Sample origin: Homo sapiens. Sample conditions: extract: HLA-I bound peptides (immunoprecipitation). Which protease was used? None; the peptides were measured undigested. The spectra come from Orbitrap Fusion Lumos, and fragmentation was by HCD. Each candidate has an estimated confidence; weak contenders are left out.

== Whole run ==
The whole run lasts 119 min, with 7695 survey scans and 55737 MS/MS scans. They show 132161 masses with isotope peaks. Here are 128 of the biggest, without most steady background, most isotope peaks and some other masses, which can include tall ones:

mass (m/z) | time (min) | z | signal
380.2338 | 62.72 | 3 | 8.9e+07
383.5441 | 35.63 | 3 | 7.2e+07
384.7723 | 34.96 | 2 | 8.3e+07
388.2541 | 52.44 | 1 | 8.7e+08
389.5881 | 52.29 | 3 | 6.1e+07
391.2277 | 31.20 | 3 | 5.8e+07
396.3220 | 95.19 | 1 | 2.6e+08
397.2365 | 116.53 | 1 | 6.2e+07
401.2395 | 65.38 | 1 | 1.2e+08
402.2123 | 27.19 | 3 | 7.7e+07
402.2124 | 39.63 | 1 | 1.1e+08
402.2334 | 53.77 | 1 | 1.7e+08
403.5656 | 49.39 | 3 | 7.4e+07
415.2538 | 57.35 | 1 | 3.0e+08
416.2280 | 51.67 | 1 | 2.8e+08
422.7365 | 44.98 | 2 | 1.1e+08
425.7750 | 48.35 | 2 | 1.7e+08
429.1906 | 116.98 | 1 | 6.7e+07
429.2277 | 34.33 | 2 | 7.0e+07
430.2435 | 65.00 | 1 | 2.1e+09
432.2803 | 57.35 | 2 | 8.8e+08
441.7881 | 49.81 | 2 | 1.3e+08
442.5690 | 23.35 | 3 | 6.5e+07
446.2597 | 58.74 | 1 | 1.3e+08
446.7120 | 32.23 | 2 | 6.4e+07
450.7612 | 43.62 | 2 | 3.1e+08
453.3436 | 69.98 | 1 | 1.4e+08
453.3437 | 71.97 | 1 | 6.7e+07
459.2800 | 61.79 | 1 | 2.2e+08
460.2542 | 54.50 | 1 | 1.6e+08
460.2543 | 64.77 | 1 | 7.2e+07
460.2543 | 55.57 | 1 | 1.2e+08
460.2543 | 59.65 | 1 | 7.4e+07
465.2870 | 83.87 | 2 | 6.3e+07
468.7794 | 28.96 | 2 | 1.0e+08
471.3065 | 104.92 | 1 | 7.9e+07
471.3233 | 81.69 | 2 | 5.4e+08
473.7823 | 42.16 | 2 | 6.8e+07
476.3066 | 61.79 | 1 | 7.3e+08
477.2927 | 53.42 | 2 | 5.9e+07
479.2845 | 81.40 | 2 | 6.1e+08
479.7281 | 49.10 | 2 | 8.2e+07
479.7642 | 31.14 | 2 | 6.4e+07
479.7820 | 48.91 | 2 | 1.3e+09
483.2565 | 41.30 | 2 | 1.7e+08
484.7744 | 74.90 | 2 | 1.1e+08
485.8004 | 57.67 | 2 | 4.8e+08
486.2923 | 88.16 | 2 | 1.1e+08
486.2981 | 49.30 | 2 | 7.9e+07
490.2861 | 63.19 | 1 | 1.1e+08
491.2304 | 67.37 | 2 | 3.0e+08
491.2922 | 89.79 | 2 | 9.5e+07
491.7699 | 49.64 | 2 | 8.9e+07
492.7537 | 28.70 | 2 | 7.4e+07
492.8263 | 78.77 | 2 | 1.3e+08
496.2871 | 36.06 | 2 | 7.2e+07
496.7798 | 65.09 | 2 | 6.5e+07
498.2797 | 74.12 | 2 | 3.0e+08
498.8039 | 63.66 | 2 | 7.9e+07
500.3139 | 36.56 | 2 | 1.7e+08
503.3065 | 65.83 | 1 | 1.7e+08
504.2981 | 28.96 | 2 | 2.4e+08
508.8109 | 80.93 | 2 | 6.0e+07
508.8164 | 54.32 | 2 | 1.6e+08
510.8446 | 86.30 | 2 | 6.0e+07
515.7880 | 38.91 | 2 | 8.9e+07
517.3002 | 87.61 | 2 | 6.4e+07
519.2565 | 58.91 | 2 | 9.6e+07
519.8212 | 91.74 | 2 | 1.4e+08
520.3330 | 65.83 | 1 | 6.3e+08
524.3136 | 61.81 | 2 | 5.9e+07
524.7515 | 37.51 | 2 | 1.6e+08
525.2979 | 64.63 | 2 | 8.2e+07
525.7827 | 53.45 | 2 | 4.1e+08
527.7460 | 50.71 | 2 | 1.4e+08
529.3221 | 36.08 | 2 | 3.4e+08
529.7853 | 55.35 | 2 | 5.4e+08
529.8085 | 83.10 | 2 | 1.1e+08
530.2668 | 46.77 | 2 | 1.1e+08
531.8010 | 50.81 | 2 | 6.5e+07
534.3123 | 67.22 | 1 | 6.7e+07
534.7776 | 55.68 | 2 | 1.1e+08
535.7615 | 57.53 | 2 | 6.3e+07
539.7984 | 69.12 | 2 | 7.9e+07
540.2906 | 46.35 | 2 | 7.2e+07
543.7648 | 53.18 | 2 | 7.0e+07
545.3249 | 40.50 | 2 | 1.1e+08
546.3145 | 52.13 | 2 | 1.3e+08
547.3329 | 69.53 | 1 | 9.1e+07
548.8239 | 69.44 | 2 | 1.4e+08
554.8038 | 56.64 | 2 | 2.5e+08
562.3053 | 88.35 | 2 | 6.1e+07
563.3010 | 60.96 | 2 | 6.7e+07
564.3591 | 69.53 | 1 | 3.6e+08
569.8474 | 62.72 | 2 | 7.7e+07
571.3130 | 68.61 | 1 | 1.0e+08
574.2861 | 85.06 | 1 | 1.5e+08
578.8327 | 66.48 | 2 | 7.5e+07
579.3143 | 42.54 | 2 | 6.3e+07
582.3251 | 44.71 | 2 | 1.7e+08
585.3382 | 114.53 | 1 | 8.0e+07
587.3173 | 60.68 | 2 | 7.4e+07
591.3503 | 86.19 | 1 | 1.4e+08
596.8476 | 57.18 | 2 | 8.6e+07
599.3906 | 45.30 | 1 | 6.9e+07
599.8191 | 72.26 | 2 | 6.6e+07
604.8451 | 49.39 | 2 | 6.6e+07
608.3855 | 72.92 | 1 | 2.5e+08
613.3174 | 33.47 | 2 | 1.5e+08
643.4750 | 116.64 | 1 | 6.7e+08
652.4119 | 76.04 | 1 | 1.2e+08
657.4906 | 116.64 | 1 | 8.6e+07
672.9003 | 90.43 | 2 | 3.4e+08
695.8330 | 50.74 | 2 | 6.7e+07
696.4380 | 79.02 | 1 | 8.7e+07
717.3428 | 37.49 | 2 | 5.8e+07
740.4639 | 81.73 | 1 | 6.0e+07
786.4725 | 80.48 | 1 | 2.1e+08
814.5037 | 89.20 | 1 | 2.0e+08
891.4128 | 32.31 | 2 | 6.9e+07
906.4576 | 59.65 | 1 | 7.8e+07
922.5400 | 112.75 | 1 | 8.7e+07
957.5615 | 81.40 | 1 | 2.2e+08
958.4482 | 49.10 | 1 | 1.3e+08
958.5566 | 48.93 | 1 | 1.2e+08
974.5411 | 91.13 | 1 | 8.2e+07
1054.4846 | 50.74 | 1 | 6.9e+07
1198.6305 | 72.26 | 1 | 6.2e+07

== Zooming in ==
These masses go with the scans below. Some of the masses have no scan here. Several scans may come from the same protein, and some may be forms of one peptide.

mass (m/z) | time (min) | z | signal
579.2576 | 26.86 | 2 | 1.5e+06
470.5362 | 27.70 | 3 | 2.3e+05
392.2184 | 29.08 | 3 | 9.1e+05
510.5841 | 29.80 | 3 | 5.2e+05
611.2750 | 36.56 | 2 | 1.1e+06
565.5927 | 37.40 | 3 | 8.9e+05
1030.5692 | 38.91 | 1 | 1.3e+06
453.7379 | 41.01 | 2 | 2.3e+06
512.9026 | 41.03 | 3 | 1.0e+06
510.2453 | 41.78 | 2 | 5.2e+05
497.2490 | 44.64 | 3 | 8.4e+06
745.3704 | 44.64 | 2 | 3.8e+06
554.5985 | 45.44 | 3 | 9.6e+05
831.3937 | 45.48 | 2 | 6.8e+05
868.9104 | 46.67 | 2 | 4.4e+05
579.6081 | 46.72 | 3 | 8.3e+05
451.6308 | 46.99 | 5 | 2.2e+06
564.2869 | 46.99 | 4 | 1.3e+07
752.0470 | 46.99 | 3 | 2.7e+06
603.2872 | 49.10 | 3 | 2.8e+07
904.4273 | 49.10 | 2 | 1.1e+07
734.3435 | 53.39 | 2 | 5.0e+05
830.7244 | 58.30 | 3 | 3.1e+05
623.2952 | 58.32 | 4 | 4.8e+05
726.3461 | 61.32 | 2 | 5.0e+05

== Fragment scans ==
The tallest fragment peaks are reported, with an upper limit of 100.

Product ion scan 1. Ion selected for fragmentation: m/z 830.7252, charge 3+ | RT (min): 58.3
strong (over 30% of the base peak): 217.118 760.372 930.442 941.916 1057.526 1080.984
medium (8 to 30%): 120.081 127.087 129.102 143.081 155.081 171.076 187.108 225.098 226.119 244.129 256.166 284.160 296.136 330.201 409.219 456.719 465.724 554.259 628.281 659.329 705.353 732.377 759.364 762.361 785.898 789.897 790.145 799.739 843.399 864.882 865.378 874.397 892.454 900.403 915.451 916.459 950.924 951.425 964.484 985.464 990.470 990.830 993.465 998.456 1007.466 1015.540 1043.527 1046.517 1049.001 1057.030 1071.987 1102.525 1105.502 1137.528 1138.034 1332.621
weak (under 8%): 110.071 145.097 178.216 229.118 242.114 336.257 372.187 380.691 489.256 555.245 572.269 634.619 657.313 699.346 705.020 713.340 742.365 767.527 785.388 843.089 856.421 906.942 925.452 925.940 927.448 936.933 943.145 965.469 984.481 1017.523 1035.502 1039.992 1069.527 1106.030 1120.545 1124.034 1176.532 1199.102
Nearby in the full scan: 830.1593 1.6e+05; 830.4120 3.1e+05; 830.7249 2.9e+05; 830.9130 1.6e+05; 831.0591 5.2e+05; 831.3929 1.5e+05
Leading candidate: SHAISEHVEDAGVHSGDATLM(ox)LPT, probability 0.99
From: Carbamoyl-phosphate synthase [ammonia], mitochondrial (CPS1, P31327)
Identified fragments: 217.118 y2, 330.201 y3, 225.098 b2, 296.136 b3, 409.219 b4, 762.361 b7, 990.470 b9, 1105.502 b10, 1176.532 b11, 1332.621 b13, 864.882 b17^2, 900.403 b18^2, 950.924 b19^2, 1007.466 b20^2, 1080.984 b21^2, 1137.528 b22^2, 941.916 b19-H2O^2, 998.456 b20-H2O^2, 1071.987 b21-H2O^2, 110.071 imm(H), 865.378 b17^2+i, 951.425 b19^2+i, 1138.034 b22^2+i

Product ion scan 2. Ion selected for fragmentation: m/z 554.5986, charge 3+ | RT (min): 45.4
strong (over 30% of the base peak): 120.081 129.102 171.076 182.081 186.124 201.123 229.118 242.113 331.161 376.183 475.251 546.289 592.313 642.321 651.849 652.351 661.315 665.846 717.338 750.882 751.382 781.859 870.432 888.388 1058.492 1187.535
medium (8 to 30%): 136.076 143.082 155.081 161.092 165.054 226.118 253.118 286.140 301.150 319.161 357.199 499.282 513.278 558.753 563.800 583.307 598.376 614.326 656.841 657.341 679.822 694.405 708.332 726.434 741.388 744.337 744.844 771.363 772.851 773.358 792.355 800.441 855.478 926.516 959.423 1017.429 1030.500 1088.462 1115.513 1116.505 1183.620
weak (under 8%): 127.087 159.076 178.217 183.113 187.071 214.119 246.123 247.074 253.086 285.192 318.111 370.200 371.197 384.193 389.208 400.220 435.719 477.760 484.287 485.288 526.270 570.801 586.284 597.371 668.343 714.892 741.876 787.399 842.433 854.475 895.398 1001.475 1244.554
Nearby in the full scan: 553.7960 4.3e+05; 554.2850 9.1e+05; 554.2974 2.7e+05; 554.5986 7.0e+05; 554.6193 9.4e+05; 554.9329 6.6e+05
Leading candidate: VEGAREVEMDAVGKDG, probability 0.99
From: Carbamoyl-phosphate synthase [ammonia], mitochondrial (CPS1, P31327)
Identified fragments: 319.161 y3, 376.183 y4, 475.251 y5, 546.289 y6, 661.315 y7, 331.161 y7^2, 792.355 y8, 717.338 y14^2, 781.859 y15^2, 229.118 b2, 286.140 b3, 513.278 b5, 642.321 b6, 741.388 b7, 371.197 b7^2, 870.432 b8, 435.719 b8^2, 1001.475 b9, 1116.505 b10, 558.753 b10^2, 1187.535 b11, 301.150 y3-H2O, 679.822 y13-H2O^2, 708.332 y14-H2O^2, 772.851 y15-H2O^2, 201.123 a2, 614.326 a6, 842.433 a8, 159.076 internal EG-CO, 186.124 internal GK, 187.071 internal EG, 247.074 internal MD, 285.192 internal VGK, 318.111 internal MDA, 400.220 internal VGKD, 773.358 y15-H2O^2+i

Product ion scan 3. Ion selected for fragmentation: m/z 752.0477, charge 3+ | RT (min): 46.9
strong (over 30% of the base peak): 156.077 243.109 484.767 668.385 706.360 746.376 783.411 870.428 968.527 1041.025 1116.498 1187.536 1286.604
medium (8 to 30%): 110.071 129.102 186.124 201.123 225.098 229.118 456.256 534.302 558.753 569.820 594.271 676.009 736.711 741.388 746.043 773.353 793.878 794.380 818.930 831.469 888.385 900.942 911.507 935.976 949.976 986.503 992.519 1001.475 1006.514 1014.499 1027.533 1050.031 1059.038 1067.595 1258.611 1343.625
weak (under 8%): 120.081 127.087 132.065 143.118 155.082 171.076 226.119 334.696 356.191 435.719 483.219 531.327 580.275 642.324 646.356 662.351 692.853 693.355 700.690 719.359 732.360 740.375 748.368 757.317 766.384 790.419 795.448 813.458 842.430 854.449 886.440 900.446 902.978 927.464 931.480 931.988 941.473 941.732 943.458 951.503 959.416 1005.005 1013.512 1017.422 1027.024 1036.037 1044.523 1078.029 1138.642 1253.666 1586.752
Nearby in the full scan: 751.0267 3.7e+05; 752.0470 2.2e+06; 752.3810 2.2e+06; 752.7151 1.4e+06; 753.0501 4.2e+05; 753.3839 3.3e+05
Against scan 2, this peptide measures about 592.35 Da heavier. Recurring here: that scan's b6, b7, b8, b8^2, b9, b10, b10^2 and b11. Moved by the same mass: that scan's y3 to 911.507 (y8 here), y4 to 968.527 (y9 here), y5 to 1067.595 (y10 here), y6 to 1138.642 (y11 here), y7 to 1253.666 (y12 here).
Leading candidate: VEGAREVEMDAVGKDGRVISH, probability 0.99
From: Carbamoyl-phosphate synthase [ammonia], mitochondrial (CPS1, P31327)
Identified fragments: 156.077 y1, 243.109 y2, 356.191 y3, 668.385 y6, 334.696 y6^2, 783.411 y7, 911.507 y8, 456.256 y8^2, 968.527 y9, 484.767 y9^2, 1067.595 y10, 534.302 y10^2, 1138.642 y11, 569.820 y11^2, 1253.666 y12, 692.853 y13^2, 1013.512 y19^2, 676.009 y19^3, 1078.029 y20^2, 229.118 b2, 642.324 b6, 741.388 b7, 870.428 b8, 435.719 b8^2, 1001.475 b9, 1116.498 b10, 558.753 b10^2, 1187.536 b11, 594.271 b11^2, 1286.604 b12, 1343.625 b13, 1586.752 b15, 793.878 b15^2, 900.446 b17^2, 949.976 b18^2, 1006.514 b19^2, 1050.031 b20^2, 225.098 y2-H2O, 766.384 y7-NH3, 951.503 y9-NH3, 748.368 y14-H2O^2, 1005.005 y19-NH3^2, 1041.025 b20-H2O^2, 201.123 a2, 1258.611 a12, 746.043 parent-H2O^3, 746.376 parent-NH3^3, 186.124 internal GK, 110.071 imm(H), 693.355 y13^2+i, 794.380 b15^2+i, 900.942 b17^2+i

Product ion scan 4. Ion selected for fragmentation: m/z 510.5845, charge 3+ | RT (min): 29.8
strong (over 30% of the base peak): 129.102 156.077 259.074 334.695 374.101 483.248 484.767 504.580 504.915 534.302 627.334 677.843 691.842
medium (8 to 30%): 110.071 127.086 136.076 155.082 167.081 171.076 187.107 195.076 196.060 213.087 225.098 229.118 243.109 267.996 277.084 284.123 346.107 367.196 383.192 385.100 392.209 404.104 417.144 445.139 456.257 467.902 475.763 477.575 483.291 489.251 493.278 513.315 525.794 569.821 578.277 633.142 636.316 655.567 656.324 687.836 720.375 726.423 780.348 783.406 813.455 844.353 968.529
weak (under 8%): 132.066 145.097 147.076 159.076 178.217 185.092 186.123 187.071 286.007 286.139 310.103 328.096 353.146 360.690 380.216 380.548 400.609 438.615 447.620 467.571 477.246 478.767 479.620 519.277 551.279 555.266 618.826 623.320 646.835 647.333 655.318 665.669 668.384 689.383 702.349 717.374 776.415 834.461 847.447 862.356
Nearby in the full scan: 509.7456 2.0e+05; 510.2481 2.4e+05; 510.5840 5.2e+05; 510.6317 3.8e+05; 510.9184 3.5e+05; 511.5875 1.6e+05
Relative to scan 3, the neutral mass is about 724.39 Da lighter. The peaks in common include that scan's y6, y6^2, y7, y8^2, y9, y9^2, y10^2 and y11^2. Shifted by that mass, divided by the ion's charge: that scan's b9 to 277.084 (b2 here), b15 to 862.356 (b8 here), b20^2 to 687.836 (b13^2 here).
Leading candidate: EM(ox)DAVGKDGRVISH, probability 0.99
From: Carbamoyl-phosphate synthase [ammonia], mitochondrial (CPS1, P31327)
Identified fragments: 156.077 y1, 243.109 y2, 668.384 y6, 334.695 y6^2, 783.406 y7, 392.209 y7^2, 456.257 y8^2, 968.529 y9, 484.767 y9^2, 534.302 y10^2, 569.821 y11^2, 380.216 y11^3, 627.334 y12^2, 467.571 y13^3, 277.084 b2, 862.356 b8, 687.836 b13^2, 225.098 y2-H2O, 475.763 y9-H2O^2, 525.794 y10-NH3^2, 618.826 y12-NH3^2, 691.842 y13-H2O^2, 213.087 b2-CH4SO, 259.074 b2-H2O, 374.101 b3-H2O, 445.139 b4-H2O, 844.353 b8-H2O, 489.251 parent-CH4SO^3, 504.580 parent-H2O^3, 159.076 internal DA-CO, 186.123 internal GK, 187.071 internal DA, 286.139 internal DAV, 110.071 imm(H), 380.548 y11^3+i, 504.915 parent-H2O^3+i

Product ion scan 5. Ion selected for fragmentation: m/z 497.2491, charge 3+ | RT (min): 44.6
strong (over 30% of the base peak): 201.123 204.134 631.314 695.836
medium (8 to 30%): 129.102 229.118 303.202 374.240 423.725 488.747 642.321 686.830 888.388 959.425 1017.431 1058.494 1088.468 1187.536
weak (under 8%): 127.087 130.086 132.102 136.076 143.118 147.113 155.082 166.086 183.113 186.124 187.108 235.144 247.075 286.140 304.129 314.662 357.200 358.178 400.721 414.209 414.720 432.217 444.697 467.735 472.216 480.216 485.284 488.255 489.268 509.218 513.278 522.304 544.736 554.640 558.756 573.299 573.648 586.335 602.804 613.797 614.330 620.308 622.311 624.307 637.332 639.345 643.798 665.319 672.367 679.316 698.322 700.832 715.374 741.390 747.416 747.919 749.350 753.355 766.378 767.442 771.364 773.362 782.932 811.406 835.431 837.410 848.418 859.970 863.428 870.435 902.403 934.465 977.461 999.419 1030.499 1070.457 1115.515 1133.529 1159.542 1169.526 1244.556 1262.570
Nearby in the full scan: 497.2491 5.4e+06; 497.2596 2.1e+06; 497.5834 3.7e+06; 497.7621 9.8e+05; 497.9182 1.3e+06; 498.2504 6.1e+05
Against scan 2, this peptide measures about 172.05 Da lighter. Recurring here: that scan's b2, b3, b5, b6, b7, b8, b10^2 and b11. Moved by the same mass: that scan's y3 to 147.113 (y1 here), y4 to 204.134 (y2 here), y5 to 303.202 (y3 here), y6 to 374.240 (y4 here), y7 to 489.268 (y5 here).
Leading candidate: VEGAREVEMDAVGK, probability 0.99
From: Carbamoyl-phosphate synthase [ammonia], mitochondrial (CPS1, P31327)
Identified fragments: 147.113 y1, 204.134 y2, 303.202 y3, 374.240 y4, 489.268 y5, 620.308 y6, 749.350 y7, 848.418 y8, 977.461 y9, 602.804 y11^2, 631.314 y12^2, 695.836 y13^2, 229.118 b2, 286.140 b3, 513.278 b5, 642.321 b6, 741.390 b7, 870.435 b8, 558.756 b10^2, 1187.536 b11, 129.102 y1-H2O, 130.086 y1-NH3, 186.124 y2-H2O, 187.108 y2-NH3, 622.311 y12-H2O^2, 686.830 y13-H2O^2, 624.307 b6-H2O, 1169.526 b11-H2O, 201.123 a2, 485.284 a5, 614.330 a6, 1159.542 a11, 247.075 internal MD, 414.209 internal EGAR

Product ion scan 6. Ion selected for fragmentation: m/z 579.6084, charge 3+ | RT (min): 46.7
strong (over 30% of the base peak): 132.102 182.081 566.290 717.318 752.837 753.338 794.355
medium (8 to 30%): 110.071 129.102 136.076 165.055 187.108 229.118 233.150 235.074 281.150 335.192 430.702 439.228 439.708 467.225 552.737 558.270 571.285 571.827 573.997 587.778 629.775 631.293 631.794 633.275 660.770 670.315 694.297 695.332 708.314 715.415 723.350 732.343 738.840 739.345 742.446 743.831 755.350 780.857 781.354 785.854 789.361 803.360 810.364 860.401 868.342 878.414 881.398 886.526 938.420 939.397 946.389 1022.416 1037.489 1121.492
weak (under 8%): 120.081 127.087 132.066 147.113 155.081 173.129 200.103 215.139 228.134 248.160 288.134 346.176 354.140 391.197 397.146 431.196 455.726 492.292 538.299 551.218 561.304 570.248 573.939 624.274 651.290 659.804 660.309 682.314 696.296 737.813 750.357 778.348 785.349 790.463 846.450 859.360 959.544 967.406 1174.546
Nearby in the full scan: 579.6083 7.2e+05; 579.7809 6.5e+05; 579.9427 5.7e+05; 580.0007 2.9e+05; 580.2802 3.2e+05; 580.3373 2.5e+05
Leading candidate: ISEHVEDAGVHSGDATL, probability 0.99
From: Carbamoyl-phosphate synthase [ammonia], mitochondrial (CPS1, P31327)
Identified fragments: 132.102 y1, 233.150 y2, 467.225 b4, 566.290 b5, 695.332 b6, 810.364 b7, 881.398 b8, 938.420 b9, 1037.489 b10, 1174.546 b11, 587.778 b11^2, 631.293 b12^2, 659.804 b13^2, 717.318 b14^2, 752.837 b15^2, 803.360 b16^2, 215.139 y2-H2O, 682.314 y7-H2O, 391.197 y8-H2O^2, 708.314 b14-H2O^2, 743.831 b15-H2O^2, 794.355 b16-H2O^2, 173.129 a2, 439.228 a4, 538.299 a5, 228.134 internal AGV, 229.118 internal VE, 354.140 internal SEH, 397.146 internal HSGD, 110.071 imm(H), 631.794 b12^2+i, 660.309 b13^2+i, 753.338 b15^2+i

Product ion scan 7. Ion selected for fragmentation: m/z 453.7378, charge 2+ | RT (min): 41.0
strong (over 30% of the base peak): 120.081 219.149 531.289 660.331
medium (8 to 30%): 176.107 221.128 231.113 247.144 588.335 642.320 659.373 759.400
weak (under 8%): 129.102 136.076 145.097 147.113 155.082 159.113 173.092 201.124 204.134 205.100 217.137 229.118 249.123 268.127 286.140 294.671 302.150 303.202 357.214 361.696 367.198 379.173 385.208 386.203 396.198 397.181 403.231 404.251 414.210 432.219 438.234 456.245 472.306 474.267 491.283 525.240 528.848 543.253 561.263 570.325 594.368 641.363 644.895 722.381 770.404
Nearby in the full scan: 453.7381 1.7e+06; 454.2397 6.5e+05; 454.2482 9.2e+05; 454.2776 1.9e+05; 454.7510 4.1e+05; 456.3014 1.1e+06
Leading candidate: FVEGAREV, probability 0.99
From: Carbamoyl-phosphate synthase [ammonia], mitochondrial (CPS1, P31327)
Identified fragments: 403.231 y3, 474.267 y4, 531.289 y5, 660.331 y6, 759.400 y7, 247.144 b2, 229.118 y2-H2O, 386.203 y3-NH3, 642.320 y6-H2O, 219.149 a2, 268.127 internal VEG-H2O, 286.140 internal VEG, 414.210 internal EGAR, 120.081 imm(F)
Looks chimeric with: FTAPSTVGK/2 at m/z 454.25, with 147.113 y1, 204.134 y2, 249.123 b2, 303.202 y3, 404.251 y4, 491.283 y5, 588.335 y6, 659.373 y7

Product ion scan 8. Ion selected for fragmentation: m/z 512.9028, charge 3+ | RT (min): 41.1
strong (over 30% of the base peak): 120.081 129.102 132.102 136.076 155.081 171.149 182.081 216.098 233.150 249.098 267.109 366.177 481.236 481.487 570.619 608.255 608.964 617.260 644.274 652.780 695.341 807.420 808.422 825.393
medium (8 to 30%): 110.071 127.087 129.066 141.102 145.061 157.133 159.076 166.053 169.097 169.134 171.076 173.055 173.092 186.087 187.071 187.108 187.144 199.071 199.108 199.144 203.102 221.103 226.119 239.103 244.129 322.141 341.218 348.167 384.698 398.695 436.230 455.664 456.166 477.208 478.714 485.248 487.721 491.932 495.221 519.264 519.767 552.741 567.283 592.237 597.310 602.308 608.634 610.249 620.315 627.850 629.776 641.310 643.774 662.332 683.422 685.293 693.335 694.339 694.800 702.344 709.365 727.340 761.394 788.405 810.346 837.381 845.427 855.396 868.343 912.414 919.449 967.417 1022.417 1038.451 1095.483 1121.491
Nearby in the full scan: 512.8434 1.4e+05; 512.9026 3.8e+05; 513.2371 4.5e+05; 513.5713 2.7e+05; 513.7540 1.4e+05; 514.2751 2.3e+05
Against scan 6, this peptide measures about 200.12 Da lighter. The peaks in common include that scan's y1 and y2. Shifted by that mass: scan 6's b4 to 267.109 (b2 here), b5 to 366.177 (b3 here), b6 to 495.221 (b4 here), b7 to 610.249 (b5 here), b10 to 837.381 (b8 here).
Leading candidate: EHVEDAGVHSGDATL, probability 0.99
From: Carbamoyl-phosphate synthase [ammonia], mitochondrial (CPS1, P31327)
Identified fragments: 132.102 y1, 233.150 y2, 267.109 b2, 366.177 b3, 495.221 b4, 610.249 b5, 837.381 b8, 487.721 b9^2, 617.260 b12^2, 652.780 b13^2, 249.098 b2-H2O, 348.167 b3-H2O, 477.208 b4-H2O, 592.237 b5-H2O, 478.714 b9-H2O^2, 608.255 b12-H2O^2, 643.774 b13-H2O^2, 110.071 imm(H), 644.274 b13-H2O^2+i

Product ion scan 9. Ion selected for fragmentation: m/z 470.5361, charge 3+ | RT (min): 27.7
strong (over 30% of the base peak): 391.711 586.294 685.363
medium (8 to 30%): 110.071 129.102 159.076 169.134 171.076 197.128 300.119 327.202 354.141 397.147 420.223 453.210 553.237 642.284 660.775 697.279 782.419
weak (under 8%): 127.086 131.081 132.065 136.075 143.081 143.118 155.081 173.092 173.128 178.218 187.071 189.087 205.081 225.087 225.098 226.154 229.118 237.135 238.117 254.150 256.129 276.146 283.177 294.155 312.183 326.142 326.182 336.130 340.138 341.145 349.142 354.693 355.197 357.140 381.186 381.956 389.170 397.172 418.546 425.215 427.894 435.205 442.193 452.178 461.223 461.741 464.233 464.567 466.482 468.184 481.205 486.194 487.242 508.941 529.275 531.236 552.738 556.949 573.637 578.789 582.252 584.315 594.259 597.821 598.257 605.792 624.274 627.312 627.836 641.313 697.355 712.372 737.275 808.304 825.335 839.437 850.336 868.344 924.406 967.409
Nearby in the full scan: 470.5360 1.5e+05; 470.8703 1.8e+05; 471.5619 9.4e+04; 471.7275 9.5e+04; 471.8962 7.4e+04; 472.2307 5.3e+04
Leading candidate: SEHVEDAGVHSGDA, probability 0.99
From: Carbamoyl-phosphate synthase [ammonia], mitochondrial (CPS1, P31327)
Identified fragments: 205.081 y2, 486.194 y5, 642.284 y7, 354.141 b3, 453.210 b4, 582.252 b5, 697.279 b6, 825.335 b8, 924.406 b9, 531.236 b10^2, 660.775 b13^2, 187.071 y2-H2O, 468.184 y5-H2O, 624.274 y7-H2O, 336.130 b3-H2O, 340.138 b6-H2O^2, 594.259 b12-H2O^2, 189.087 a2, 326.142 a3, 425.215 a4, 110.071 imm(H)

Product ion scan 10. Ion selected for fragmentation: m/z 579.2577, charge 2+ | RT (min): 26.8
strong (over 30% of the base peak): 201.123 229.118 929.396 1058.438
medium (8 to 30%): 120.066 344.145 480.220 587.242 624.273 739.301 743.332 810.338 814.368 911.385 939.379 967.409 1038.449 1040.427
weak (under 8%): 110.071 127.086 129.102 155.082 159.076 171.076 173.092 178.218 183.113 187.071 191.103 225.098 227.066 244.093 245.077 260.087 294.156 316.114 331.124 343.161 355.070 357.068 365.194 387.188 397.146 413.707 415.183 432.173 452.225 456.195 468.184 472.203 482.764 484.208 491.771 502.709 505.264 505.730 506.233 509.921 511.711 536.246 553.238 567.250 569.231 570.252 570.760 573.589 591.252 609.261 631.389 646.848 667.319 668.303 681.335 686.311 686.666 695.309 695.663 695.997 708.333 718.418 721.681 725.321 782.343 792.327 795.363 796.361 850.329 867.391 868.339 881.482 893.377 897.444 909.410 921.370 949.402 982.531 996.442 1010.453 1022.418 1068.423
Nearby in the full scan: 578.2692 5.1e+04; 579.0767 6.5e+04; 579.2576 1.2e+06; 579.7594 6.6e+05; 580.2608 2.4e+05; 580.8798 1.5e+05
Leading candidate: VEDAGVHSGDAT, probability 0.99
From: Carbamoyl-phosphate synthase [ammonia], mitochondrial (CPS1, P31327)
Identified fragments: 120.066 y1, 191.103 y2, 587.242 y6, 686.311 y7, 743.332 y8, 814.368 y9, 929.396 y10, 1058.438 y11, 229.118 b2, 344.145 b3, 415.183 b4, 472.203 b5, 708.333 b7, 795.363 b8, 967.409 b10, 484.208 b10^2, 1038.449 b11, 173.092 y2-H2O, 432.173 y5-H2O, 569.231 y6-H2O, 668.303 y7-H2O, 725.321 y8-H2O, 796.361 y9-H2O, 911.385 y10-H2O, 456.195 y10-H2O^2, 1040.427 y11-H2O, 949.402 b10-H2O, 201.123 a2, 387.188 a4, 1010.453 a11, 570.252 parent-H2O^2, 159.076 internal DA-CO, 187.071 internal DA, 225.098 internal HS, 227.066 internal ED-H2O, 244.093 internal DAG, 245.077 internal ED, 260.087 internal SGD, 294.156 internal GVH, 316.114 internal EDA, 331.124 internal SGDA, 343.161 internal DAGV, 365.194 internal AGVH, 397.146 internal HSGD, 110.071 imm(H)

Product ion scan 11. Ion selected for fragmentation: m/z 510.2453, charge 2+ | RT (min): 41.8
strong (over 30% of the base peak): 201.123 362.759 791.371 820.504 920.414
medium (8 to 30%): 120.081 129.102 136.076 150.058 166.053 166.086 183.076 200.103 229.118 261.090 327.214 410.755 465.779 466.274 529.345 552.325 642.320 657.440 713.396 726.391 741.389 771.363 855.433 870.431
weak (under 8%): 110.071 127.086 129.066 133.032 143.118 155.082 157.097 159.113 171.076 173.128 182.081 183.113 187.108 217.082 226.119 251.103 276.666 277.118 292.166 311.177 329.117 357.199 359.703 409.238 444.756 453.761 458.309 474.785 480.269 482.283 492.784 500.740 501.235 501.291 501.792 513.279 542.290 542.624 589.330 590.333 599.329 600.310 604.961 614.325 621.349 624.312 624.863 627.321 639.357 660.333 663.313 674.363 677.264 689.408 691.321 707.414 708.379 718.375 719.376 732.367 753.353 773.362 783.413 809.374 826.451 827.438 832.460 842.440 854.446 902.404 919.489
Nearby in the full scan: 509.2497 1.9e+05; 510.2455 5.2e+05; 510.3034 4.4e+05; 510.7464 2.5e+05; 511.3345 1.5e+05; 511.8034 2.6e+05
Compared with scan 5, this peptide measures about 470.25 Da lighter. Shared peaks include that scan's b2, b5, b6, b7 and b8. Shifted by that mass: scan 5's y6 to 150.058 (y1 here).
Leading candidate: VEGAREVEM, probability 0.99
From: Carbamoyl-phosphate synthase [ammonia], mitochondrial (CPS1, P31327)
Identified fragments: 150.058 y1, 663.313 y5, 791.371 y7, 920.414 y8, 229.118 b2, 513.279 b5, 642.320 b6, 741.389 b7, 870.431 b8, 261.090 y2-H2O, 773.362 y7-H2O, 902.404 y8-H2O, 624.312 b6-H2O, 201.123 a2, 614.325 a6, 713.396 a7, 842.440 a8, 501.235 parent-H2O^2

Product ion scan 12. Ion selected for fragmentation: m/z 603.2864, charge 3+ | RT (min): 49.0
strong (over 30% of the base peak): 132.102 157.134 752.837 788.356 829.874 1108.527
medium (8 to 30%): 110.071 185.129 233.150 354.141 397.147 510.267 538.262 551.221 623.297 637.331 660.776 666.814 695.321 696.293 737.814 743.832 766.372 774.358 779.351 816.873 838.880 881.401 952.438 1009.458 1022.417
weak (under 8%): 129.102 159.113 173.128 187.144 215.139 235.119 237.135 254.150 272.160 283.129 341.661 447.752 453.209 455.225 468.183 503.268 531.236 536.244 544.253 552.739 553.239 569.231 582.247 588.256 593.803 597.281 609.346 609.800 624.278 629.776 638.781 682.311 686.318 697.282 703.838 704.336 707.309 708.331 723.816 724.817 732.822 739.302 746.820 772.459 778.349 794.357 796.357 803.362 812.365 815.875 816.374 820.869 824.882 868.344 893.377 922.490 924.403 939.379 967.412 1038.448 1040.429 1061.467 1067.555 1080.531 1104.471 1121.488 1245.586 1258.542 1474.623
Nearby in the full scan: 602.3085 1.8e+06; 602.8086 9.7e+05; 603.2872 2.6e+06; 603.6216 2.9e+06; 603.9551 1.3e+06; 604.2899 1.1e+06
Relative to scan 6, this peptide measures about 71.03 Da heavier. Recurring here: scan 6's y1 and y2. Moved by the same mass: that scan's b4 to 538.262 (b5 here), b5 to 637.331 (b6 here), b6 to 766.372 (b7 here), b7 to 881.401 (b8 here), b8 to 952.438 (b9 here).
Leading candidate: AISEHVEDAGVHSGDATL, probability 0.99
From: Carbamoyl-phosphate synthase [ammonia], mitochondrial (CPS1, P31327)
Identified fragments: 132.102 y1, 233.150 y2, 812.365 y16^2, 185.129 b2, 272.160 b3, 538.262 b5, 637.331 b6, 766.372 b7, 881.401 b8, 952.438 b9, 1009.458 b10, 1108.527 b11, 1245.586 b12, 623.297 b12^2, 666.814 b13^2, 695.321 b14^2, 752.837 b15^2, 788.356 b16^2, 838.880 b17^2, 215.139 y2-H2O, 682.311 y7-H2O, 341.661 y7-H2O^2, 455.225 y10-H2O^2, 803.362 y16-H2O^2, 254.150 b3-H2O, 686.318 b14-H2O^2, 743.832 b15-H2O^2, 779.351 b16-H2O^2, 829.874 b17-H2O^2, 157.134 a2, 510.267 a5, 1080.531 a11, 597.281 parent-H2O^3, 237.135 internal HV, 354.141 internal SEH, 397.147 internal HSGD, 453.209 internal SEHV, 110.071 imm(H)

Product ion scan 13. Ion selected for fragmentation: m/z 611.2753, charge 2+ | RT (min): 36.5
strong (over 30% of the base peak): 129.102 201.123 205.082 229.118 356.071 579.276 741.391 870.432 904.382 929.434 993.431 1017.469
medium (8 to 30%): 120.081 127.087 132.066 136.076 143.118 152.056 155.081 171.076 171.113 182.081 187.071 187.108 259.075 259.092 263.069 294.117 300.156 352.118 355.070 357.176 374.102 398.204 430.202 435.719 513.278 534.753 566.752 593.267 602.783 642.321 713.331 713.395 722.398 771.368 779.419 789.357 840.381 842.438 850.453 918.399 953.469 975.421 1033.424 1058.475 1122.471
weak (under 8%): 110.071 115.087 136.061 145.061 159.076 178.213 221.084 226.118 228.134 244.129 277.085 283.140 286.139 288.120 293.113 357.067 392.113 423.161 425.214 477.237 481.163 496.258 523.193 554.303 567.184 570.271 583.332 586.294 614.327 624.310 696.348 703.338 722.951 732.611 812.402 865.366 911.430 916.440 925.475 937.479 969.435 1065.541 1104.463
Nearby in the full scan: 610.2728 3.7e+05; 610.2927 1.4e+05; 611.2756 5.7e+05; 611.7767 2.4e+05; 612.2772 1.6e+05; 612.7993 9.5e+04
Relative to scan 11, this peptide measures about 202.06 Da heavier. Shared peaks include that scan's b2, b5, b6, b7 and b8. Moved by the same mass: that scan's y1 to 352.118 (y3 here), y5 to 865.366 (y7 here), y7 to 993.431 (y9 here), y8 to 1122.471 (y10 here).
Leading candidate: VEGAREVEM(ox)DA, probability 0.99
From: Carbamoyl-phosphate synthase [ammonia], mitochondrial (CPS1, P31327)
Identified fragments: 205.082 y2, 352.118 y3, 481.163 y4, 865.366 y7, 993.431 y9, 1122.471 y10, 229.118 b2, 286.139 b3, 357.176 b4, 513.278 b5, 642.321 b6, 741.391 b7, 870.432 b8, 435.719 b8^2, 1017.469 b9, 566.752 b10^2, 187.071 y2-H2O, 288.120 y3-CH4SO, 918.399 y8-H2O, 929.434 y9-CH4SO, 975.421 y9-H2O, 1058.475 y10-CH4SO, 1104.463 y10-H2O, 624.310 b6-H2O, 953.469 b9-CH4SO, 201.123 a2, 614.327 a6, 713.395 a7, 842.438 a8, 579.276 parent-CH4SO^2, 259.075 internal EM(ox)-H2O, 263.069 internal M(ox)D, 277.085 internal EM(ox), 374.102 internal EM(ox)D-H2O, 392.113 internal EM(ox)D

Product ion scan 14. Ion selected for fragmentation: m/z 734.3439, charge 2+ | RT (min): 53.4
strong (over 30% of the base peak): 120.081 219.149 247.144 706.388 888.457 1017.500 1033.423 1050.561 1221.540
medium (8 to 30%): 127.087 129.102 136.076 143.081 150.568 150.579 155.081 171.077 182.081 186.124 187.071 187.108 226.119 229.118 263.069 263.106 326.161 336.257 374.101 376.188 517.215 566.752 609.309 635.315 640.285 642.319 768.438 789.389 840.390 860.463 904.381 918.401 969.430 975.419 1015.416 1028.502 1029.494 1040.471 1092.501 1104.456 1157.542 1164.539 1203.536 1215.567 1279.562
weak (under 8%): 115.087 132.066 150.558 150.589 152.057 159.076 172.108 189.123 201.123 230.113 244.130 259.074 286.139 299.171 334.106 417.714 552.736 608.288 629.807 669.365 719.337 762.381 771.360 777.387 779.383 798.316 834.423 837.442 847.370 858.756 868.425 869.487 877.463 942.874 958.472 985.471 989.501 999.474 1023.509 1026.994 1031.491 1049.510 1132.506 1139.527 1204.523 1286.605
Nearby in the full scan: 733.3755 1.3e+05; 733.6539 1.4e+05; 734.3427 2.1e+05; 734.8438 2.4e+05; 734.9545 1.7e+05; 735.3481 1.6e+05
Against scan 7, the neutral mass is about 561.21 Da heavier. Shared peaks include scan 7's b2. Shifted by that mass: scan 7's y5 to 1092.501 (y10 here), y6 to 1221.540 (y11 here).
Leading candidate: FVEGAREVEM(ox)DAV, probability 0.99
From: Carbamoyl-phosphate synthase [ammonia], mitochondrial (CPS1, P31327)
Identified fragments: 189.123 y2, 1092.501 y10, 1221.540 y11, 247.144 b2, 376.188 b3, 789.389 b7, 888.457 b8, 1017.500 b9, 1164.539 b10, 1279.562 b11, 640.285 b11^2, 286.139 y3-H2O, 1028.502 y10-CH4SO, 1157.542 y11-CH4SO, 1203.536 y11-H2O, 1204.523 y11-NH3, 1215.567 b11-CH4SO, 1286.605 b12-CH4SO, 219.149 a2, 860.463 a8, 989.501 a9, 334.106 internal M(ox)DA, 120.081 imm(F)

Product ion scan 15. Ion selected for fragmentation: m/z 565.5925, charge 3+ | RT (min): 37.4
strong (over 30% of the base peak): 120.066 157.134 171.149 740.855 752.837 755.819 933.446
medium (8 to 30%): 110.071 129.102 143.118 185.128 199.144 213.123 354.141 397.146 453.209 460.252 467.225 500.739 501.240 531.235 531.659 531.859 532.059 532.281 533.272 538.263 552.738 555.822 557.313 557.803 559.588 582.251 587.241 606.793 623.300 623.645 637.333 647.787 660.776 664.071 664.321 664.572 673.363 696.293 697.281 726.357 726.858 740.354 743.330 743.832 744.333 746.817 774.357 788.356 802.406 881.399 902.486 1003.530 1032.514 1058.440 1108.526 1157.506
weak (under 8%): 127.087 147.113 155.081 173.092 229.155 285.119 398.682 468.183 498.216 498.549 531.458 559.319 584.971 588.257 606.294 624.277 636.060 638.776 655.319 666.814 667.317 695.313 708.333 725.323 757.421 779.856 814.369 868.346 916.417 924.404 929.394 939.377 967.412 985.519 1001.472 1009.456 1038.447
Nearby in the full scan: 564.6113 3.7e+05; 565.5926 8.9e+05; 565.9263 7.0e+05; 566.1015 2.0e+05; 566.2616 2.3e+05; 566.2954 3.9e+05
Against scan 12, the neutral mass is about 113.08 Da lighter. Recurring here: scan 12's b6, b8, b10, b11, b12^2, b13^2, b15^2 and b16^2. Moved by the same mass, divided by the ion's charge: that scan's y2 to 120.066 (y1 here), y16^2 to 755.819 (y15^2 here).
Leading candidate: AISEHVEDAGVHSGDAT, probability 0.99
From: Carbamoyl-phosphate synthase [ammonia], mitochondrial (CPS1, P31327)
Identified fragments: 120.066 y1, 587.241 y6, 743.330 y8, 814.369 y9, 929.394 y10, 1058.440 y11, 1157.506 y12, 647.787 y13^2, 755.819 y15^2, 185.128 b2, 538.263 b5, 637.333 b6, 881.399 b8, 1009.456 b10, 1108.526 b11, 623.300 b12^2, 666.814 b13^2, 752.837 b15^2, 788.356 b16^2, 173.092 y2-H2O, 285.119 y6-H2O^2, 725.323 y8-H2O, 398.682 y9-H2O^2, 638.776 y13-H2O^2, 746.817 y15-H2O^2, 743.832 b15-H2O^2, 157.134 a2, 559.588 parent-H2O^3, 354.141 internal SEH, 397.146 internal HSGD, 453.209 internal SEHV, 467.225 internal ISEH, 110.071 imm(H), 667.317 b13^2+i, 744.333 b15-H2O^2+i
Looks chimeric with: VVMENVGQQK/2 at m/z 566.30, with 147.113 y1, 199.144 b2, 460.252 y4, 559.319 y5, 673.363 y6, 802.406 y7, 933.446 y8, 1032.514 y9

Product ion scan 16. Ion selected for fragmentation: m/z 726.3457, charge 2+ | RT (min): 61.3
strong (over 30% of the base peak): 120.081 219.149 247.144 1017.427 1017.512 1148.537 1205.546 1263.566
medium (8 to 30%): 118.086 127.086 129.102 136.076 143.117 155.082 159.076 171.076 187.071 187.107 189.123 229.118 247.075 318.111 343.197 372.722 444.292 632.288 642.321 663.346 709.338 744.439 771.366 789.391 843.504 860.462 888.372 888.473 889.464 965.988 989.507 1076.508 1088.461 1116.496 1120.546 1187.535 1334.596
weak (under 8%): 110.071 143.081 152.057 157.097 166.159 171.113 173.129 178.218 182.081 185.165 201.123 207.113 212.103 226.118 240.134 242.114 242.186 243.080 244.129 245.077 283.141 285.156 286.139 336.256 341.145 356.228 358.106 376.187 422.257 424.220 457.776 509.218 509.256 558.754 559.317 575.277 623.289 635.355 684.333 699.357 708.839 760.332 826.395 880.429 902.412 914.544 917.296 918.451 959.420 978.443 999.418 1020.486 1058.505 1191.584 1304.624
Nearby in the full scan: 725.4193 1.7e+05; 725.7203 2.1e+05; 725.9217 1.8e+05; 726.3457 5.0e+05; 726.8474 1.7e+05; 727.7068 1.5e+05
Relative to scan 14, this peptide measures about 16.00 Da lighter. Shared peaks include that scan's b2, b3, b7, b9 and y2. Moved by the same mass, divided by the ion's charge: scan 14's b10 to 1148.537, b11 to 1263.566, b11^2 to 632.288, y10 to 1076.508, y11 to 1205.546.
Leading candidate: FVEGAREVEMDAV, probability 0.99
From: Carbamoyl-phosphate synthase [ammonia], mitochondrial (CPS1, P31327)
Identified fragments: 118.086 y1, 189.123 y2, 1076.508 y10, 1205.546 y11, 1304.624 y12, 247.144 b2, 376.187 b3, 789.391 b7, 1017.512 b9, 509.256 b9^2, 1148.537 b10, 1263.566 b11, 632.288 b11^2, 1334.596 b12, 171.113 y2-H2O, 286.139 y3-H2O, 1058.505 y10-H2O, 1187.535 y11-H2O, 623.289 b11-H2O^2, 219.149 a2, 989.507 a9, 1120.546 a10, 159.076 internal EG-CO, 187.071 internal EG, 201.123 internal VE-CO, 229.118 internal VE, 247.075 internal MD, 318.111 internal MDA, 120.081 imm(F)

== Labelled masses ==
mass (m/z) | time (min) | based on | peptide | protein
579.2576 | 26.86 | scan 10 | VEDAGVHSGDAT | CPS1
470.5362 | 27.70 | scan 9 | SEHVEDAGVHSGDA | CPS1
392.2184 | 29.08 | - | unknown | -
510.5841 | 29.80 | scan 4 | EM(ox)DAVGKDGRVISH | CPS1
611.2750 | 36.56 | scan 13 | VEGAREVEM(ox)DA | CPS1
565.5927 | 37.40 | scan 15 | AISEHVEDAGVHSGDAT | CPS1
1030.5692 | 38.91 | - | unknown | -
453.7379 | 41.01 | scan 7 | FVEGAREV | CPS1
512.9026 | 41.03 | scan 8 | EHVEDAGVHSGDATL | CPS1
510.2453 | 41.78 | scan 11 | VEGAREVEM | CPS1
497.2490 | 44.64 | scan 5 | VEGAREVEMDAVGK | CPS1
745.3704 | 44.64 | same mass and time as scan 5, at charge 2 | VEGAREVEMDAVGK | CPS1
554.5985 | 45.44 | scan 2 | VEGAREVEMDAVGKDG | CPS1
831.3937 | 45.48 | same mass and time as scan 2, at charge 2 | VEGAREVEMDAVGKDG | CPS1
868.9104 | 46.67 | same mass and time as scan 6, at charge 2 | ISEHVEDAGVHSGDATL | CPS1
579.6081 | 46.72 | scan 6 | ISEHVEDAGVHSGDATL | CPS1
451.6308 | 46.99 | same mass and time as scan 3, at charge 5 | VEGAREVEMDAVGKDGRVISH | CPS1
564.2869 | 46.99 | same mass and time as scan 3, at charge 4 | VEGAREVEMDAVGKDGRVISH | CPS1
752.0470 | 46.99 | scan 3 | VEGAREVEMDAVGKDGRVISH | CPS1
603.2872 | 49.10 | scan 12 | AISEHVEDAGVHSGDATL | CPS1
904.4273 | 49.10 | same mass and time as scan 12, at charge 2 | AISEHVEDAGVHSGDATL | CPS1
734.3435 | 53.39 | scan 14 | FVEGAREVEM(ox)DAV | CPS1
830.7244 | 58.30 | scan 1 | SHAISEHVEDAGVHSGDATLM(ox)LPT | CPS1
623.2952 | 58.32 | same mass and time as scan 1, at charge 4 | SHAISEHVEDAGVHSGDATLM(ox)LPT | CPS1
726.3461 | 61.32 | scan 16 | FVEGAREVEMDAV | CPS1

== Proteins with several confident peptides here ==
- Scans 1, 2, 3, 4, 5, 6, 7, 8, 9, 10, 11, 12, 13, 14, 15 and 16: 15 peptides of Carbamoyl-phosphate synthase [ammonia], mitochondrial (CPS1, P31327). These scans cover residues 1169-1212 of its 1500 residues.